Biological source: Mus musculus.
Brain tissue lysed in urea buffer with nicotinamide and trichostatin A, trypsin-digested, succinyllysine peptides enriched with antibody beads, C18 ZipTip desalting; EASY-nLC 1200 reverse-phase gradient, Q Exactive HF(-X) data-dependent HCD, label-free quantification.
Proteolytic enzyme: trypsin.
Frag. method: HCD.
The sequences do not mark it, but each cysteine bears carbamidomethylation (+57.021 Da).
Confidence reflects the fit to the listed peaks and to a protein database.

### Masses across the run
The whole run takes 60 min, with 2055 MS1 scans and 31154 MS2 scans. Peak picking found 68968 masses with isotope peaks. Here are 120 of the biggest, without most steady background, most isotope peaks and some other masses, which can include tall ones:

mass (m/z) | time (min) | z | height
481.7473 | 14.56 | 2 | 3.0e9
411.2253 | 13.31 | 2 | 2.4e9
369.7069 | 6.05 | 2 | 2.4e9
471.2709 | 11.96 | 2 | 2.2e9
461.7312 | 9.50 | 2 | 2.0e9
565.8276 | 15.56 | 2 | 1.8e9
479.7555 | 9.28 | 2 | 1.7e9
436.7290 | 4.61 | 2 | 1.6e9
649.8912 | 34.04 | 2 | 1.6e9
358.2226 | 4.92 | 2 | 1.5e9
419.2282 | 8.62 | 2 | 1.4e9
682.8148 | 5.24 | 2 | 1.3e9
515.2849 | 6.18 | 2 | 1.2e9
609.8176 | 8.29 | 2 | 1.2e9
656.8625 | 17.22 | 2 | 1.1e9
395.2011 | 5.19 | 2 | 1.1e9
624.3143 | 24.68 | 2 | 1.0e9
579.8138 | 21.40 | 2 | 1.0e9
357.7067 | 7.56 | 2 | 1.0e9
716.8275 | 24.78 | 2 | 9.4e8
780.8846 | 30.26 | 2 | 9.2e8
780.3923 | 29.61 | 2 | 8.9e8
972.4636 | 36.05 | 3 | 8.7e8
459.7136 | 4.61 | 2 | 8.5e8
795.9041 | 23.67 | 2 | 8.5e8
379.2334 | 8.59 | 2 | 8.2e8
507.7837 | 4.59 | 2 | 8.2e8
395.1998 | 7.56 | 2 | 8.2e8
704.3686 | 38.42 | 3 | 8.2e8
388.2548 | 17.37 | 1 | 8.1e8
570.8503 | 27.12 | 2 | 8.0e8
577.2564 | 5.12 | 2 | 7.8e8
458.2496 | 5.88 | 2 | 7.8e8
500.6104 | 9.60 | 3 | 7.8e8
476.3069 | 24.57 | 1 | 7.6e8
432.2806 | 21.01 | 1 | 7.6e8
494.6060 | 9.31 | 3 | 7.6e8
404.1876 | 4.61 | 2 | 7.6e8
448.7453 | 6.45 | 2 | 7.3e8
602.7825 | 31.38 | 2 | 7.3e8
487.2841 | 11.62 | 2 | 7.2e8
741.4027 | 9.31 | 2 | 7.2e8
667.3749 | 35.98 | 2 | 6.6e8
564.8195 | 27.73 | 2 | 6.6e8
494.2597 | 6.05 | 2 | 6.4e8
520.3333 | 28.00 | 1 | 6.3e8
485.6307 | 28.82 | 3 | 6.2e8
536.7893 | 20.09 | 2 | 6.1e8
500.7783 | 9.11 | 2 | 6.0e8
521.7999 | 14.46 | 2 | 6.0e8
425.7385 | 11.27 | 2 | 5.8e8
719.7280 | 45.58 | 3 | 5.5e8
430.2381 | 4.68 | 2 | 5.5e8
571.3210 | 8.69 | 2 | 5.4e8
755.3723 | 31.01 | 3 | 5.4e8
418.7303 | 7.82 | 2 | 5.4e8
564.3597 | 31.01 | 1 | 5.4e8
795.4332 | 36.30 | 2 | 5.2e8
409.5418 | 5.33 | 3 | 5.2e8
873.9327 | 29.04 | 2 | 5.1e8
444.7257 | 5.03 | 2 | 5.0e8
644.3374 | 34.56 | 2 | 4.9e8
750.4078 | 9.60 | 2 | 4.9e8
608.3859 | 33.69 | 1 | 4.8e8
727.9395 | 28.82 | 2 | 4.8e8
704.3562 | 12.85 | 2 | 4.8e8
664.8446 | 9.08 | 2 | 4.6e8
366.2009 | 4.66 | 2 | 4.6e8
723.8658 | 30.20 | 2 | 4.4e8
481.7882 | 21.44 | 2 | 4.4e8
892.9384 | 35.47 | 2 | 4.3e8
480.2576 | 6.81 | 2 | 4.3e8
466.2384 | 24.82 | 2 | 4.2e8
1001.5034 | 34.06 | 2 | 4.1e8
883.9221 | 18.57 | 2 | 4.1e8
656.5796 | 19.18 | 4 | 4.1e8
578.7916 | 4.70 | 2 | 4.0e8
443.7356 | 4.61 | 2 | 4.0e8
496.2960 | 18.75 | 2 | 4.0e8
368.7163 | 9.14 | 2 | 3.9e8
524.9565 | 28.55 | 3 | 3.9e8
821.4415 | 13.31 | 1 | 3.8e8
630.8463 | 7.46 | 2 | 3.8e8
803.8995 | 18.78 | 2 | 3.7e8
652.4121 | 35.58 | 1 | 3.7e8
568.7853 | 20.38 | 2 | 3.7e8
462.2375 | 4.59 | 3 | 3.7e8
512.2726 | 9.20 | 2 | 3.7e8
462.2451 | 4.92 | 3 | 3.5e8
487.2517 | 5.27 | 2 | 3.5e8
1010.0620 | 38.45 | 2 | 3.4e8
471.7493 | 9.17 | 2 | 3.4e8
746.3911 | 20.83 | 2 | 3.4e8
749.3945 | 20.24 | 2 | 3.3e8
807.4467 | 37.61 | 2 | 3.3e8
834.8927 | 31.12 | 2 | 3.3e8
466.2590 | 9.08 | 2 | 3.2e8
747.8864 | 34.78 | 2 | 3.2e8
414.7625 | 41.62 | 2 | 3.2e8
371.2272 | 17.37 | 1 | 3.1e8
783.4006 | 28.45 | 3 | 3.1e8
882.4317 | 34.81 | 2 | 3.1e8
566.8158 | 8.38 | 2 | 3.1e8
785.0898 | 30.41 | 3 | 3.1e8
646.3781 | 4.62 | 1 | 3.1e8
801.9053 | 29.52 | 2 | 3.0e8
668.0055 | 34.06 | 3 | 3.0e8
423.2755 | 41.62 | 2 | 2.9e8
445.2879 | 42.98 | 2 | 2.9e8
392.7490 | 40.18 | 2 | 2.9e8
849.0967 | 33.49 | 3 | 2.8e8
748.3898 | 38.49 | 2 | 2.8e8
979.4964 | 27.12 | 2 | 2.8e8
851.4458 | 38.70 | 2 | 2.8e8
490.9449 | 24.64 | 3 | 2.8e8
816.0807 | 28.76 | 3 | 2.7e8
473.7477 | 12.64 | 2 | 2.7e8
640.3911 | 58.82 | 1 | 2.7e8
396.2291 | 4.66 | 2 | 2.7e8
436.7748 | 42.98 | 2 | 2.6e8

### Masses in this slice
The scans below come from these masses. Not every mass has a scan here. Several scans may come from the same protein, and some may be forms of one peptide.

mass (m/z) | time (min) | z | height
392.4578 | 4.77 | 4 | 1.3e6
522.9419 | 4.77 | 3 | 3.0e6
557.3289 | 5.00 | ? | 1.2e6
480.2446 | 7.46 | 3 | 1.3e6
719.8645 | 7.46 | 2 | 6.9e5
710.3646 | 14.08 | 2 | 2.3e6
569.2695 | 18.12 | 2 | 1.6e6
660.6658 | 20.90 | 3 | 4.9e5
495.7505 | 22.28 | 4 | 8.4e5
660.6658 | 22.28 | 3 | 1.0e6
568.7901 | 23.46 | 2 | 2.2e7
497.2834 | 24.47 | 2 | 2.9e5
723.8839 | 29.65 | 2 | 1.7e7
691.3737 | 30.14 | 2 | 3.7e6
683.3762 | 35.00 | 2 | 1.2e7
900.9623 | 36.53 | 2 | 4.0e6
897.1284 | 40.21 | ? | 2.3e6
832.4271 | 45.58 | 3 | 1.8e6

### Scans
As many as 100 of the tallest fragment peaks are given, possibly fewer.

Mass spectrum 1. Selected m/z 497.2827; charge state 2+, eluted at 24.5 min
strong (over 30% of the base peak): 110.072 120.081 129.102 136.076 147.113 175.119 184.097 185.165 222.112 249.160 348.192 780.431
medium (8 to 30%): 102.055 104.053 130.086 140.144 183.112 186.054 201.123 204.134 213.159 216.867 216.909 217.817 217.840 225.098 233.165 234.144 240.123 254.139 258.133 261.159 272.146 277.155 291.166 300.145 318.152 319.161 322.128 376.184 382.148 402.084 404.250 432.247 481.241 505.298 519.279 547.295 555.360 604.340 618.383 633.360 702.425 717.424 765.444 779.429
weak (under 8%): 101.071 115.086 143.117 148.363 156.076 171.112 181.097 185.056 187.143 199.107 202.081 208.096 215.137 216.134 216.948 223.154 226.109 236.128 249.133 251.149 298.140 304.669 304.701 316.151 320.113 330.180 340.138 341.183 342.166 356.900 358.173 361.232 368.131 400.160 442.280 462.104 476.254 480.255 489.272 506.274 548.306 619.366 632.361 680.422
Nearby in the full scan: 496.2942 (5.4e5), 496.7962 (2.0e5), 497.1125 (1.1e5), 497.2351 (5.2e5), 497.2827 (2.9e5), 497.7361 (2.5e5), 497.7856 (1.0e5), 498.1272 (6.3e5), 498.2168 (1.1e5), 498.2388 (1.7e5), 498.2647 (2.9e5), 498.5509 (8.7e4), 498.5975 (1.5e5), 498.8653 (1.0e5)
Call: K(+100.02)FLTLGSK (confidence 0.99)
Interpreted peaks: 120.081 (imm(F)), 129.102 (y1-H2O), 130.086 (y1-NH3), 147.113 (y1), 201.123 (a1), 216.134 (y2-H2O), 234.144 (y2), 291.166 (y3), 348.192 (a2), 358.173 (b2-H2O), 376.184 (b2), 404.250 (y4), 489.272 (b3), 505.298 (y5), 618.383 (y6), 765.444 (y7)

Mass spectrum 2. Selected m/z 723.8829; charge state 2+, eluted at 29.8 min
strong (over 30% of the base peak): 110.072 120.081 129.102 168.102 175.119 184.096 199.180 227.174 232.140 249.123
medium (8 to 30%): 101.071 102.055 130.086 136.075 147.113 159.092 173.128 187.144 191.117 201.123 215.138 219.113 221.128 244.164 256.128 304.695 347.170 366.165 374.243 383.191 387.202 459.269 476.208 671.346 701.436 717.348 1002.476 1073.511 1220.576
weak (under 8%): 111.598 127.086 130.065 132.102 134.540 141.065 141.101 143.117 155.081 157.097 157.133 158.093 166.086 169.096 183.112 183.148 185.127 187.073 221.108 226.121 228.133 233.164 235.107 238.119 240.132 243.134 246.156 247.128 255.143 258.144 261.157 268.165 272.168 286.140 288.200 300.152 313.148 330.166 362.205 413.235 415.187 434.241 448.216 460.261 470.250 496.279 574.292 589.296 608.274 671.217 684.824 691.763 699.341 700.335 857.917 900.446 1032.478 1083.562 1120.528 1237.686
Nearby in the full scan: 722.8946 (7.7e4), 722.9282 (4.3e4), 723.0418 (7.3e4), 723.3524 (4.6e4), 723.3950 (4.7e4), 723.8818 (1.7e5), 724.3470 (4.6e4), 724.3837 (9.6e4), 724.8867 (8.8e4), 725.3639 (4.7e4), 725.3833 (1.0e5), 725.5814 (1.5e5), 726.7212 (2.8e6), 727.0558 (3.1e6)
Call: LIFAGK(+100.02)QLEDGR (confidence 0.99)
Interpreted peaks: 101.071 (imm(Q)), 102.055 (imm(E)), 120.081 (imm(F)), 158.093 (y1-NH3), 175.119 (y1), 199.180 (a2), 227.174 (b2), 232.140 (y2), 347.170 (y3), 374.243 (b3), 476.208 (y4), 589.296 (y5), 699.341 (y6-H2O), 700.335 (y6-NH3), 717.348 (y6), 1002.476 (y8), 1073.511 (y9), 1083.562 (b9-NH3), 1220.576 (y10)

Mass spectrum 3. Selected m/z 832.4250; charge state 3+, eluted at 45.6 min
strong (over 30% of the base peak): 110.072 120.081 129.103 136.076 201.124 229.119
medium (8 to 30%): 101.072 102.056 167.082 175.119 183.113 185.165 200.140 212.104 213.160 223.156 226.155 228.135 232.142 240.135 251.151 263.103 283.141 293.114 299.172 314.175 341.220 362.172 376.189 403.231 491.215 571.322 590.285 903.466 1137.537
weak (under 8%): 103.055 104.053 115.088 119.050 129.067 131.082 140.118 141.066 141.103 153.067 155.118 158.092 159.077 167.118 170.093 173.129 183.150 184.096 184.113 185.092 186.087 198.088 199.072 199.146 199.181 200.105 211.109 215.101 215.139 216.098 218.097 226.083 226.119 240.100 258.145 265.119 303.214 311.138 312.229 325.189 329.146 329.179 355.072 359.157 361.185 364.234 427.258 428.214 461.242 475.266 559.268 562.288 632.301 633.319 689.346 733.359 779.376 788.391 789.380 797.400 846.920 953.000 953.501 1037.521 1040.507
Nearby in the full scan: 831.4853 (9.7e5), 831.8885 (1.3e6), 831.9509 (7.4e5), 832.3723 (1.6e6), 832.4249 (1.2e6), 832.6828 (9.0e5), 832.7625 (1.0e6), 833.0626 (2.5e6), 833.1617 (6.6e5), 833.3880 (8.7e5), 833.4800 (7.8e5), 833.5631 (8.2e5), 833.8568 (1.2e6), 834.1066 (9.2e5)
Call: DLFDVVIVQAEKPNFFNDK(+100.02)R picked at isotope +1 (confidence 0.90)
Interpreted peaks: 101.072 (imm(Q)), 102.056 (imm(E)), 120.081 (imm(F)), 158.092 (y1-NH3), 175.119 (y1), 201.124 (a2), 211.109 (b2-H2O), 229.119 (b2), 299.172 (int(VQA)), 311.138 (int(QAE-H2O)), 312.229 (int(VVI)), 314.175 (int(DVV)), 329.146 (int(QAE)), 341.220 (int(IVQ)), 362.172 (int(FDV)), 376.189 (b3), 403.231 (y2), 427.258 (int(DVVI)), 428.214 (int(VQAE)), 461.242 (int(FDVV)), 491.215 (b4), 562.288 (a5), 590.285 (b5), 632.301 (y4), 633.319 (y9++), 689.346 (b6), 733.359 (y11++), 779.376 (y5), 788.391 (y12-H2O++), 846.920 (y13++), 903.466 (y14++), 953.000 (y15++), 953.501 (y15++ iso1), 1037.521 (b18-H2O++), 1137.537 (y8)

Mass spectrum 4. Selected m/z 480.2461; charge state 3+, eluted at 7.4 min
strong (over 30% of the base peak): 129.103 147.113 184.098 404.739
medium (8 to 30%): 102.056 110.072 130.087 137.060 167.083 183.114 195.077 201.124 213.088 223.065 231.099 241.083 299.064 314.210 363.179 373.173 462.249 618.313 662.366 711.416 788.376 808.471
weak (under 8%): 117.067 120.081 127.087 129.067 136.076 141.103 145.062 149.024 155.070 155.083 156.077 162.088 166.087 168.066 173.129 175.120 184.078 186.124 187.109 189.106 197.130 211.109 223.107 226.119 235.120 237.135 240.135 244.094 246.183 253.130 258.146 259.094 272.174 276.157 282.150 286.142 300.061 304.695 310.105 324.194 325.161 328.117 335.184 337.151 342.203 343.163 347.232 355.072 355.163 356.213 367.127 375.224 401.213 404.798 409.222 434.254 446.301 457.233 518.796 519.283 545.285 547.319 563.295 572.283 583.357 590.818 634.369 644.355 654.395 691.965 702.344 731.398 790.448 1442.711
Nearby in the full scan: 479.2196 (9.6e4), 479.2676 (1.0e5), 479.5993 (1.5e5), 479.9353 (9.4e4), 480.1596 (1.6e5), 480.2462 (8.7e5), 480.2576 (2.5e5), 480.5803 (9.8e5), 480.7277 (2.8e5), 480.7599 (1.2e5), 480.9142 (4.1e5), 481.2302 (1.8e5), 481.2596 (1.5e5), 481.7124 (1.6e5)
Call: EESGK(+100.02)PGAHVTVK (confidence 0.99)
Interpreted peaks: 102.056 (a1), 110.072 (imm(H)), 129.103 (y1-H2O), 130.087 (y1-NH3), 147.113 (y1), 226.119 (int(PGA)), 231.099 (a2), 241.083 (b2-H2O), 246.183 (y2), 259.094 (b2), 328.117 (b3-H2O), 347.232 (y3), 355.163 (int(SGK(+100.02)-H2O)), 356.213 (y7++), 363.179 (int(PGAH)), 373.173 (int(SGK(+100.02))), 404.739 (y8++), 409.222 (int(AHVT)), 446.301 (y4), 462.249 (int(PGAHV)), 518.796 (y9++), 563.295 (int(PGAHVT)), 583.357 (y5), 590.818 (y11++), 654.395 (y6), 711.416 (y7), 808.471 (y8)

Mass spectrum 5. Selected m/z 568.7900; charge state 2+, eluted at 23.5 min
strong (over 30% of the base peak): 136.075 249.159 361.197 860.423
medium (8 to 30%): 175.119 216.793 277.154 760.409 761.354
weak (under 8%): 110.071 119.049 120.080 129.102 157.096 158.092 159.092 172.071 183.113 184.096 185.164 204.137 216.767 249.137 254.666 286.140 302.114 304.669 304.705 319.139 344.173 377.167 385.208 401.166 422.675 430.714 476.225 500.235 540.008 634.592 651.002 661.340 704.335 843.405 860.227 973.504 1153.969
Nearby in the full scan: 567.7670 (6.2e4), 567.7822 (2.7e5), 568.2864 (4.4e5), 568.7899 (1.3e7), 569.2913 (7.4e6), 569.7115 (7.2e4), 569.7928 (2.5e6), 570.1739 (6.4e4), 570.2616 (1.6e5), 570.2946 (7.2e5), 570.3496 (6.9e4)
Call: YIVGK(+100.02)DWR (confidence 0.99)
Interpreted peaks: 129.102 (int(VG-CO)), 136.075 (imm(Y)), 157.096 (int(VG)), 158.092 (y1-NH3), 159.092 (imm(W)), 175.119 (y1), 249.159 (a2), 277.154 (b2), 286.140 (int(GK(+100.02))), 302.114 (int(DW)), 344.173 (y2-NH3), 361.197 (y2), 385.208 (int(VGK(+100.02))), 401.166 (int(GK(+100.02)D)), 430.714 (y6++), 476.225 (y3), 500.235 (int(VGK(+100.02)D)), 704.335 (y4), 761.354 (y5), 843.405 (y6-NH3), 860.423 (y6), 973.504 (y7)

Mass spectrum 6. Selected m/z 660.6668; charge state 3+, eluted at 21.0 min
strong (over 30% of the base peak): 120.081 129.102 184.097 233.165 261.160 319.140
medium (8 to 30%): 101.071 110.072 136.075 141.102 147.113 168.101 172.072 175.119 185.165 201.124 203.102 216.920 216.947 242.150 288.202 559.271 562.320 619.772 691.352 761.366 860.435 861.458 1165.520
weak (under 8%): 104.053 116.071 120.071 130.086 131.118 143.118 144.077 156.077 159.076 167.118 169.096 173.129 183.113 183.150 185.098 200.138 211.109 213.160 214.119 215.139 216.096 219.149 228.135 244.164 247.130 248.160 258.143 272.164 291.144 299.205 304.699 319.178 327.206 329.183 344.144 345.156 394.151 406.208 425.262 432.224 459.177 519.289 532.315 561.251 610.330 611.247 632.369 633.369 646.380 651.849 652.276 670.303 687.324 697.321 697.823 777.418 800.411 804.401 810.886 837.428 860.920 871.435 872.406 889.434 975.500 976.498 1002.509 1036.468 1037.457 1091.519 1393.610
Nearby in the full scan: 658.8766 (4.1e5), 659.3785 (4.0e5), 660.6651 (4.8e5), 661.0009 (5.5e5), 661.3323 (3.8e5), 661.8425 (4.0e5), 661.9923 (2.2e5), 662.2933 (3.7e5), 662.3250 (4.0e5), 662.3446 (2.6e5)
Call: LFVGGIK(+100.02)EDTEEHHLR (confidence 0.90) / IFVGGIK(+100.02)EDTEEHHLR (confidence 0.10)
These differ only by I and L, which have the same mass.
Interpreted peaks under the best match: 110.072 (imm(H)), 120.081 (imm(F)), 175.119 (y1), 214.119 (int(VGG)), 228.135 (int(GGI)), 233.165 (a2), 261.160 (b2), 288.202 (y2), 425.262 (y3), 562.320 (y4), 691.352 (y5), 697.321 (y10++), 697.823 (y10++ iso1), 810.886 (y13++), 1036.468 (y8), 1165.520 (y9), 1393.610 (y10)

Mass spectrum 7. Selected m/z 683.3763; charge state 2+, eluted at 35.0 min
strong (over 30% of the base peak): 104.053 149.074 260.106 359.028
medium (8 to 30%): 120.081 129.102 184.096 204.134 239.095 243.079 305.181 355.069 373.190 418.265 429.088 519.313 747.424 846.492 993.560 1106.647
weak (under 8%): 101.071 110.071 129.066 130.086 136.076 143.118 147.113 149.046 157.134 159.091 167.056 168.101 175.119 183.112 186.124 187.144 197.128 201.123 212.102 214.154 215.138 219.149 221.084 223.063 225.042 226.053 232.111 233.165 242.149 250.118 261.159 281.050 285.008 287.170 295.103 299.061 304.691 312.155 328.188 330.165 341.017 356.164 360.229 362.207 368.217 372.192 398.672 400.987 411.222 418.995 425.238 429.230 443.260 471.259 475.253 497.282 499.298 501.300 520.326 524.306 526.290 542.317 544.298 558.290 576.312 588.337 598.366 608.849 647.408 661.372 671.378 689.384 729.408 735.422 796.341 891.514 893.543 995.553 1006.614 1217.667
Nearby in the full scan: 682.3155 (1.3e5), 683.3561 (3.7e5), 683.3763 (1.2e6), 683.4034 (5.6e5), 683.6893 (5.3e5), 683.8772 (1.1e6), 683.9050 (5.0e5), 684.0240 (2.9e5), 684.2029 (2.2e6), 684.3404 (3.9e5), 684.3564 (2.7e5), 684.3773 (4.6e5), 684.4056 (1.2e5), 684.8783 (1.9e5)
Call: MQIFVK(+100.02)TLTGK (confidence 0.99)
Interpreted peaks: 101.071 (imm(Q)), 104.053 (imm(M)), 120.081 (imm(F)), 129.102 (y1-H2O), 130.086 (y1-NH3), 147.113 (y1), 186.124 (y2-H2O), 187.144 (int(TL-CO)), 197.128 (int(TL-H2O)), 204.134 (y2), 214.154 (int(QI-CO)), 215.138 (int(TL)), 232.111 (a2), 233.165 (int(IF-CO)), 242.149 (int(QI)), 243.079 (b2-NH3), 260.106 (b2), 261.159 (int(IF)), 287.170 (y3-H2O), 305.181 (y3), 312.155 (int(K(+100.02)T-H2O)), 328.188 (int(VK(+100.02))), 330.165 (int(K(+100.02)T)), 356.164 (b3-NH3), 360.229 (int(IFV)), 373.190 (b3), 411.222 (int(VK(+100.02)T-H2O)), 418.265 (y4), 429.230 (int(VK(+100.02)T)), 475.253 (int(FVK(+100.02))), 497.282 (y8++), 501.300 (y5-H2O), 519.313 (y5), 542.317 (int(VK(+100.02)TL)), 544.298 (int(K(+100.02)TLT)), 588.337 (int(IFVK(+100.02))), 608.849 (y10-H2O++), 729.408 (y6-H2O), 747.424 (y6), 846.492 (y7), 993.560 (y8), 1106.647 (y9), 1217.667 (y10-NH3)

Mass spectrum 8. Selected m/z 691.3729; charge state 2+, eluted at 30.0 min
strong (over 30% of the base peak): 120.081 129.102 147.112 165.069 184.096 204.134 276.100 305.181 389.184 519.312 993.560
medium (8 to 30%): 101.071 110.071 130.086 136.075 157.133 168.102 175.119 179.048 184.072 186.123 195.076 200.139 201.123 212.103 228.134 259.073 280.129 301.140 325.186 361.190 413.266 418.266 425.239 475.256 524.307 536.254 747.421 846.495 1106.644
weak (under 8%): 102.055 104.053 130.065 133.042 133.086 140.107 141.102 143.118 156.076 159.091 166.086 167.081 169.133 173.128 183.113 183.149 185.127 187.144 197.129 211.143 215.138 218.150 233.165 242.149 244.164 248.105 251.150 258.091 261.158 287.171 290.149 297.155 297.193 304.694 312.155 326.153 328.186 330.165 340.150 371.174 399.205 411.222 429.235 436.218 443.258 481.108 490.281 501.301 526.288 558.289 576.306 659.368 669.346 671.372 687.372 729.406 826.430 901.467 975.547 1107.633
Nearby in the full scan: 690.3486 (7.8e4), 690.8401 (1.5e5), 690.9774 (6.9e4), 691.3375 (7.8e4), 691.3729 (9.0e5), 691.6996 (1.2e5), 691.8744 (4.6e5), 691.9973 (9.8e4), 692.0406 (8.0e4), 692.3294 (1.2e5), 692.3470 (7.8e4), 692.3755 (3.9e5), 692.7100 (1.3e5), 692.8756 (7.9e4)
Compared with scan 7, this peptide measures about 15.99 Da heavier. Recurring here: scan 7's y2, y3, y4, y5, y6, y7, y8 and y9. Moved by the same mass: that scan's b2 to 276.100, b3 to 389.184.
Call: M(+15.99)QIFVK(+100.02)TLTGK (confidence 0.99)
Interpreted peaks: 101.071 (imm(Q)), 104.053 (imm(M)), 120.081 (imm(F)), 129.102 (y1-H2O), 130.086 (y1-NH3), 147.112 (y1), 186.123 (y2-H2O), 187.144 (int(TL-CO)), 197.129 (int(TL-H2O)), 204.134 (y2), 212.103 (b2-CH4SO), 215.138 (int(TL)), 233.165 (int(IF-CO)), 242.149 (int(QI)), 248.105 (a2), 258.091 (b2-H2O), 259.073 (b2-NH3), 261.158 (int(IF)), 276.100 (b2), 287.171 (y3-H2O), 305.181 (y3), 312.155 (int(K(+100.02)T-H2O)), 325.186 (b3-CH4SO), 328.186 (int(VK(+100.02))), 330.165 (int(K(+100.02)T)), 361.190 (a3), 371.174 (b3-H2O), 389.184 (b3), 411.222 (int(VK(+100.02)T-H2O)), 418.266 (y4), 429.235 (int(VK(+100.02)T)), 475.256 (int(FVK(+100.02))), 501.301 (y5-H2O), 519.312 (y5), 536.254 (b4), 576.306 (int(FVK(+100.02)T)), 659.368 (prec-CH4SO++), 729.406 (y6-H2O), 747.421 (y6), 846.495 (y7), 975.547 (y8-H2O), 993.560 (y8), 1106.644 (y9)

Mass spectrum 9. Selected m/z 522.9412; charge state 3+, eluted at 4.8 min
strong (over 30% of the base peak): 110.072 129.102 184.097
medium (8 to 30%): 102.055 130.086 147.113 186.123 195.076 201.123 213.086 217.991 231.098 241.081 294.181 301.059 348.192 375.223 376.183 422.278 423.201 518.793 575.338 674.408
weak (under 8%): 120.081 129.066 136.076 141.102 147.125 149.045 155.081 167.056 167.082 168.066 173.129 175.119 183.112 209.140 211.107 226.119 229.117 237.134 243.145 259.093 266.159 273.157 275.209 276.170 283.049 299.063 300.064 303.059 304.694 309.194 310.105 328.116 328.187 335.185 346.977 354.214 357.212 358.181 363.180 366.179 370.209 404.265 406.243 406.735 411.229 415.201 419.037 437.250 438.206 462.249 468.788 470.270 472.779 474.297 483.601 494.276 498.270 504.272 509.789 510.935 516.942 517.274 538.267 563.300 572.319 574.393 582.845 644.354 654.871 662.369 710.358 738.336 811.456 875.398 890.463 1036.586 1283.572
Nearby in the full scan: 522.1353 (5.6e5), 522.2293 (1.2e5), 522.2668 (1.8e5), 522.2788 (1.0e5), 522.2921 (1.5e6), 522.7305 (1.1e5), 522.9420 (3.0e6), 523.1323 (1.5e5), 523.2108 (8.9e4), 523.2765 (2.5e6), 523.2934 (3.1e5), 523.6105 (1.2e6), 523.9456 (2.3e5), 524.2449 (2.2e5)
Compared with scan 4, the neutral mass is about 128.09 Da heavier. Shared peaks include scan 4's b2 and y1. Shifted by that mass, divided by the ion's charge: scan 4's y9++ to 582.845 (y10++ here), y11++ to 654.871 (y12++ here).
Call: EESGKPGAHVTVK(+100.02)K (confidence 0.99)
Interpreted peaks: 102.055 (a1), 110.072 (imm(H)), 129.102 (y1-H2O), 130.086 (y1-NH3), 147.113 (y1), 226.119 (int(PGA)), 231.098 (a2), 241.081 (b2-H2O), 259.093 (b2), 273.157 (int(SGK)), 328.116 (b3-H2O), 354.214 (int(KPGA)), 357.212 (y2-H2O), 363.180 (int(PGAH)), 370.209 (int(SGKP)), 375.223 (y2), 406.243 (y6++), 437.250 (int(HVTV)), 438.206 (b9-H2O++), 462.249 (int(PGAHV)), 470.270 (y8++), 474.297 (y3), 509.789 (y9-H2O++), 516.942 (prec-H2O+++), 517.274 (prec-NH3+++), 518.793 (y9++), 538.267 (b11-H2O++), 575.338 (y4), 582.845 (y10++), 654.871 (y12++), 674.408 (y5), 738.336 (b8-H2O), 811.456 (y6), 875.398 (b9-H2O), 1036.586 (y9)

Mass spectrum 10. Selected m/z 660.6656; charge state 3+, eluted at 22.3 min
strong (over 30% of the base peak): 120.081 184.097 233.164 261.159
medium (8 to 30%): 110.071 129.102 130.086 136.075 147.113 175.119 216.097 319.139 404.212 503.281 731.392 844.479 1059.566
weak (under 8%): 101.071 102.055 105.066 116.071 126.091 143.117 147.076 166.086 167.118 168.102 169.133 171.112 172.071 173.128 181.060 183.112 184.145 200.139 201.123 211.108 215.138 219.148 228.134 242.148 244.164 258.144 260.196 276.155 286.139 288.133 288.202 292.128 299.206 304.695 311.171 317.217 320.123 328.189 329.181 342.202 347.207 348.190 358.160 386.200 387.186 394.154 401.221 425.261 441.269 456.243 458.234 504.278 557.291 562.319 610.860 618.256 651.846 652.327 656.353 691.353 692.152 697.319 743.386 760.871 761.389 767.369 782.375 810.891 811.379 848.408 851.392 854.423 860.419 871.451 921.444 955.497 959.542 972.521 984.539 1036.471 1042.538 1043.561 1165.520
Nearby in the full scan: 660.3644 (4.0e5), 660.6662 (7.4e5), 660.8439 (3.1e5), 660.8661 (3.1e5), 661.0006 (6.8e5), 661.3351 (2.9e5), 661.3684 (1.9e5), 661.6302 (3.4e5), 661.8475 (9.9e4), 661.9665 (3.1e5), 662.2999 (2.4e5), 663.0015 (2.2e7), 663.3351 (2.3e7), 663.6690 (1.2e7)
The same precursor as scan 6. The peaks in common include that scan's y2, y3, y4, y5, y8, y9, y10++ and y13++.
Call: LFVGGIK(+100.02)EDTEEHHLR (confidence 0.90) / IFVGGIK(+100.02)EDTEEHHLR (confidence 0.10)
These differ only by I and L, which have the same mass.
Interpreted peaks under the best match: 102.055 (imm(E)), 110.071 (imm(H)), 120.081 (imm(F)), 143.117 (int(GI-CO)), 171.112 (int(GI)), 175.119 (y1), 228.134 (int(GGI)), 233.164 (a2), 261.159 (b2), 288.202 (y2), 342.202 (int(IK(+100.02))), 358.160 (int(K(+100.02)E)), 425.261 (y3), 456.243 (int(GGIK(+100.02))), 562.319 (y4), 691.353 (y5), 697.319 (y10++), 782.375 (y12++), 810.891 (y13++), 860.419 (y14++), 921.444 (y7), 1036.471 (y8), 1165.520 (y9)

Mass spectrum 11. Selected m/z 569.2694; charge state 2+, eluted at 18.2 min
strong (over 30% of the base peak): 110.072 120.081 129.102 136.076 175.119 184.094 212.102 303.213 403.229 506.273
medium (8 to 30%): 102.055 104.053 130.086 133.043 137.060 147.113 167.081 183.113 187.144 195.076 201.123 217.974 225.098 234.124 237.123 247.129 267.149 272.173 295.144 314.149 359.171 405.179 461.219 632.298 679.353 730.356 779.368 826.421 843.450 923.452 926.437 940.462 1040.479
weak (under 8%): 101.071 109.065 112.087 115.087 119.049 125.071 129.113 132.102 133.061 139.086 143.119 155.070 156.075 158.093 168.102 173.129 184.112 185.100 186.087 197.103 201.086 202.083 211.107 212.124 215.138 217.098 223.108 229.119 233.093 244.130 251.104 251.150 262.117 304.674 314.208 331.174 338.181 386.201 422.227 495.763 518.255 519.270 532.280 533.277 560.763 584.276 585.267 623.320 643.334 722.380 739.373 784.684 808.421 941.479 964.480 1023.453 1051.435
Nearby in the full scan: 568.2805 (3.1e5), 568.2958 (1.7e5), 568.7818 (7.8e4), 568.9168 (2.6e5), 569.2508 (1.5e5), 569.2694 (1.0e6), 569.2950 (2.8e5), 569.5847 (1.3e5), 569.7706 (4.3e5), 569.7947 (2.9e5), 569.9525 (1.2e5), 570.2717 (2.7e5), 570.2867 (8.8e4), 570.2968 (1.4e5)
Call: PNFFNDK(+100.02)R (confidence 0.90)
Interpreted peaks: 112.087 (imm(R-NH3)), 120.081 (imm(F)), 129.113 (imm(R)), 158.093 (y1-NH3), 175.119 (y1), 195.076 (b2-NH3), 212.102 (b2), 331.174 (a3), 359.171 (b3), 386.201 (y2-NH3), 403.229 (y2), 518.255 (y3), 632.298 (y4), 779.368 (y5), 926.437 (y6), 1023.453 (y7-NH3), 1040.479 (y7)

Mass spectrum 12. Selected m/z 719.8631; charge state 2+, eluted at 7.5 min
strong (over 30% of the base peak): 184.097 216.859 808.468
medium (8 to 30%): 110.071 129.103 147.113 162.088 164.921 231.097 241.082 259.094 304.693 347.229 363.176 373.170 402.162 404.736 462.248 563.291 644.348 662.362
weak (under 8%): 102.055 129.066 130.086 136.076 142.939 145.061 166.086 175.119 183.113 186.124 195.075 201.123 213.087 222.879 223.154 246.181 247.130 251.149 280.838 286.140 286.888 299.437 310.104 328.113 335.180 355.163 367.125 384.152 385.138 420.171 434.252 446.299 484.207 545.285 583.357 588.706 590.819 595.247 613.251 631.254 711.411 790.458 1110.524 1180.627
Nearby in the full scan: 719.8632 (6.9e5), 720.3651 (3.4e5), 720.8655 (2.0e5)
The same neutral mass as scan 4, in a different charge state and at about the same time. Recurring here: scan 4's y2, y3, y4, y5, y7, y8, y8++ and y11++.
Call: EESGK(+100.02)PGAHVTVK (confidence 0.99)
Interpreted peaks: 102.055 (a1), 110.071 (imm(H)), 129.103 (y1-H2O), 130.086 (y1-NH3), 147.113 (y1), 231.097 (a2), 241.082 (b2-H2O), 246.181 (y2), 259.094 (b2), 328.113 (b3-H2O), 347.229 (y3), 355.163 (int(SGK(+100.02)-H2O)), 363.176 (int(PGAH)), 373.170 (int(SGK(+100.02))), 385.138 (b4-H2O), 404.736 (y8++), 420.171 (b8-NH3++), 446.299 (y4), 462.248 (int(PGAHV)), 563.291 (int(PGAHVT)), 583.357 (y5), 590.819 (y11++), 613.251 (b5-H2O), 631.254 (b5), 711.411 (y7), 790.458 (y8-H2O), 808.468 (y8), 1180.627 (y11)

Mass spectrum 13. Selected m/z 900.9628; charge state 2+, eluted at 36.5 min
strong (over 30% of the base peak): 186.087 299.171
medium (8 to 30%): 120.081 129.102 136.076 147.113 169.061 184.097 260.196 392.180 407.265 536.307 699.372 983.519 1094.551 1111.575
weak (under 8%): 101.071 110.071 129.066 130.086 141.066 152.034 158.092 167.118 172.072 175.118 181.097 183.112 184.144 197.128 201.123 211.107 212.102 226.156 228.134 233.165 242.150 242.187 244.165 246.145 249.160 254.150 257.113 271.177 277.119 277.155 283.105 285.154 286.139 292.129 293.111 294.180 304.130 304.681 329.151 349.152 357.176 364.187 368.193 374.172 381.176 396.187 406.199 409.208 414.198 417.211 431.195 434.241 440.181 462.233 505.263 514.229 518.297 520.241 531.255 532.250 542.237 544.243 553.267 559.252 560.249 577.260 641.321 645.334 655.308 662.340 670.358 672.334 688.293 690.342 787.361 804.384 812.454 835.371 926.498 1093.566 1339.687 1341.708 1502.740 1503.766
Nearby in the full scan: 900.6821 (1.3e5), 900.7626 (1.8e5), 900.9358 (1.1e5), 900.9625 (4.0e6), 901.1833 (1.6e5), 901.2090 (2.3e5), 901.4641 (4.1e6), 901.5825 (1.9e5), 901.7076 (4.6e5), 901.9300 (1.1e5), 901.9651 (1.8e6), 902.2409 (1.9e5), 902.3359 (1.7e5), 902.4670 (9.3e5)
Call: GQIYK(+100.02)QGNLYEFLK (confidence 0.99)
Interpreted peaks: 101.071 (imm(Q)), 120.081 (imm(F)), 129.102 (y1-H2O), 130.086 (y1-NH3), 136.076 (imm(Y)), 147.113 (y1), 158.092 (a2), 169.061 (b2-NH3), 172.072 (int(GN)), 186.087 (b2), 228.134 (int(NL)), 242.150 (int(QI)), 242.187 (y2-H2O), 249.160 (int(IY-CO)), 260.196 (y2), 271.177 (a3), 277.119 (int(EF)), 277.155 (int(IY)), 285.154 (int(GNL)), 293.111 (int(YE)), 299.171 (b3), 357.176 (int(K(+100.02)Q)), 364.187 (int(YK(+100.02)-CO)), 392.180 (int(YK(+100.02))), 406.199 (int(LYE)), 407.265 (y3), 414.198 (int(K(+100.02)QG)), 434.241 (a4), 440.181 (int(YEF)), 462.233 (b4), 505.263 (int(IYK(+100.02))), 518.297 (y4-H2O), 520.241 (int(YK(+100.02)Q)), 536.307 (y4), 553.267 (int(LYEF)), 577.260 (int(YK(+100.02)QG)), 672.334 (b5-H2O), 690.342 (b5), 699.372 (y5), 812.454 (y6), 926.498 (y7), 983.519 (y8), 1093.566 (y9-H2O), 1094.551 (y9-NH3), 1111.575 (y9), 1339.687 (y10), 1502.740 (y11)

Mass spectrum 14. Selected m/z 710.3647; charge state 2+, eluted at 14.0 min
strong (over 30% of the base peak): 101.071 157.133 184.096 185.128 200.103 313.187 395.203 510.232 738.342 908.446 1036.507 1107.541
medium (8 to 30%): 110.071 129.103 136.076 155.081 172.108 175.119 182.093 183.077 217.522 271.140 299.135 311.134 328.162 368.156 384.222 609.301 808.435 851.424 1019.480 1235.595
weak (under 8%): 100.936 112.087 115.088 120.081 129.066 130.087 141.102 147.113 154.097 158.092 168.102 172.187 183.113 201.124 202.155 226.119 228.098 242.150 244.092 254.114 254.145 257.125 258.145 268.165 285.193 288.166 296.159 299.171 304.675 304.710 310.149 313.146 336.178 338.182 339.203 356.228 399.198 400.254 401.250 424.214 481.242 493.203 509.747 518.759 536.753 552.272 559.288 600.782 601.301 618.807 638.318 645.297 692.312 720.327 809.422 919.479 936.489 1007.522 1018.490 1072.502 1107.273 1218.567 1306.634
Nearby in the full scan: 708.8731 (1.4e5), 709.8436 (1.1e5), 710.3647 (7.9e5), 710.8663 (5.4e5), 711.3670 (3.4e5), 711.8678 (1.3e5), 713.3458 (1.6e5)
Call: IAQAQGLK(+100.02)DGYR (confidence 0.99)
Interpreted peaks: 101.071 (imm(Q)), 112.087 (imm(R-NH3)), 136.076 (imm(Y)), 157.133 (a2), 158.092 (y1-NH3), 172.108 (int(AQ-CO)), 175.119 (y1), 185.128 (b2), 200.103 (int(AQ)), 257.125 (int(AQG)), 271.140 (int(AQA)), 285.193 (a3), 296.159 (b3-NH3), 299.171 (int(QGL)), 313.187 (b3), 328.162 (int(QAQ)), 338.182 (y2), 356.228 (a4), 384.222 (b4), 395.203 (y3), 399.198 (int(AQAQ)), 493.203 (y4-NH3), 509.747 (y8-H2O++), 510.232 (y4), 518.759 (y8++), 552.272 (b6-NH3), 609.301 (y10-H2O++), 720.327 (y5-H2O), 738.342 (y5), 851.424 (y6), 908.446 (y7), 1007.522 (b9-H2O), 1018.490 (y8-H2O), 1019.480 (y8-NH3), 1036.507 (y8), 1107.541 (y9), 1218.567 (y10-NH3), 1235.595 (y10), 1306.634 (y11)

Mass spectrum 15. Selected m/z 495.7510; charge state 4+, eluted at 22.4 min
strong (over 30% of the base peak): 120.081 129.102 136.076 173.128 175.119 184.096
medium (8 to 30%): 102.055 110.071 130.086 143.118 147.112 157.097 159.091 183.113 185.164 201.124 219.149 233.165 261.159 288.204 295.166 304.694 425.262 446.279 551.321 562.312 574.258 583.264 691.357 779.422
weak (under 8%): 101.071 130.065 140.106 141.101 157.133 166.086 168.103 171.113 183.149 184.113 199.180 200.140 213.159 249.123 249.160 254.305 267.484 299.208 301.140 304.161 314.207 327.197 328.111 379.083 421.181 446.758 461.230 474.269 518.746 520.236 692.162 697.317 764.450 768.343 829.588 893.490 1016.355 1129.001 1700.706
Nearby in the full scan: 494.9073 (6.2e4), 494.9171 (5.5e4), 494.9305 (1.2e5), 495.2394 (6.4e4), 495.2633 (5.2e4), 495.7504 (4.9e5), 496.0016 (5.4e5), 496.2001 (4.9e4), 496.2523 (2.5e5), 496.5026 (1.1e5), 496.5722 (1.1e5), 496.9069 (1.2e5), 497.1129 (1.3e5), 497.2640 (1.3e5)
Same neutral mass as scan 10, at another charge and at about the same time. The peaks in common include scan 10's b2, y1, y2, y3, y4, y5 and y10++.
Call: LFVGGIK(+100.02)EDTEEHHLR (confidence 0.90) / IFVGGIK(+100.02)EDTEEHHLR (confidence 0.10)
These differ only by I and L, which have the same mass.
Interpreted peaks under the best match: 102.055 (imm(E)), 110.071 (imm(H)), 120.081 (imm(F)), 175.119 (y1), 233.165 (a2), 261.159 (b2), 288.204 (y2), 425.262 (y3), 446.279 (a5), 461.230 (y7++), 474.269 (b5), 518.746 (y8++), 562.312 (y4), 574.258 (y9-H2O++), 583.264 (y9++), 691.357 (y5), 697.317 (y10++)

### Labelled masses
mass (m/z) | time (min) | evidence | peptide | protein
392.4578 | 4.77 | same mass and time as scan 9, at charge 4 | EESGKPGAHVTVK(+100.02)K | Hnrnpa2b1
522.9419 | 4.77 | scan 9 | EESGKPGAHVTVK(+100.02)K | Hnrnpa2b1
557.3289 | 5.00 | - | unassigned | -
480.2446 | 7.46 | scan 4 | EESGK(+100.02)PGAHVTVK | Hnrnpa2b1
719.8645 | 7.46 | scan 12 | EESGK(+100.02)PGAHVTVK | Hnrnpa2b1
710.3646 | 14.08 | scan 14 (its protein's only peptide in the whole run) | IAQAQGLK(+100.02)DGYR | Hint2 (rests on one peptide)
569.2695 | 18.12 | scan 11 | PNFFNDK(+100.02)R | Nt5dc3
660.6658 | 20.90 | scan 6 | LFVGGIK(+100.02)EDTEEHHLR | Hnrnpa2b1 (or a close relative)
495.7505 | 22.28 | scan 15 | LFVGGIK(+100.02)EDTEEHHLR | Hnrnpa2b1 (or a close relative)
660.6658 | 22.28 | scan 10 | LFVGGIK(+100.02)EDTEEHHLR | Hnrnpa2b1 (or a close relative)
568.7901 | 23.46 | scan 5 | YIVGK(+100.02)DWR | Nt5dc3
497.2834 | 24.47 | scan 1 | K(+100.02)FLTLGSK | Epb41l2 (or a close relative)
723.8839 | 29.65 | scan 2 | LIFAGK(+100.02)QLEDGR | Rps27a (or a close relative)
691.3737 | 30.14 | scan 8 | M(+15.99)QIFVK(+100.02)TLTGK | Rps27a (or a close relative)
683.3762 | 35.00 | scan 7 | MQIFVK(+100.02)TLTGK | Rps27a (or a close relative)
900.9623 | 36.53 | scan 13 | GQIYK(+100.02)QGNLYEFLK | Nt5dc3
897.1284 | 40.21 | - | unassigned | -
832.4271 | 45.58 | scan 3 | DLFDVVIVQAEKPNFFNDK(+100.02)R picked at isotope +1 | Nt5dc3

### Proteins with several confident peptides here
- Scans 2, 7 and 8: 2 peptides of Ubiquitin-ribosomal protein eS31 fusion protein (Rps27a, P62983). These scans cover residues 1-11 and 43-54 of its 156 residues. Each could also come from a close relative.
- Scans 3, 5, 11 and 13: 4 peptides of 5'-nucleotidase domain-containing protein 3 (Nt5dc3, Q3UHB1). These scans cover residues 310-337 and 360-373 of its 546 residues.
- Scans 4, 6, 9, 10, 12 and 15: 3 peptides of Heterogeneous nuclear ribonucleoproteins A2/B1 (Hnrnpa2b1, O88569). These scans cover residues 100-129 of its 353 residues. 1 of the peptides could also come from a close relative.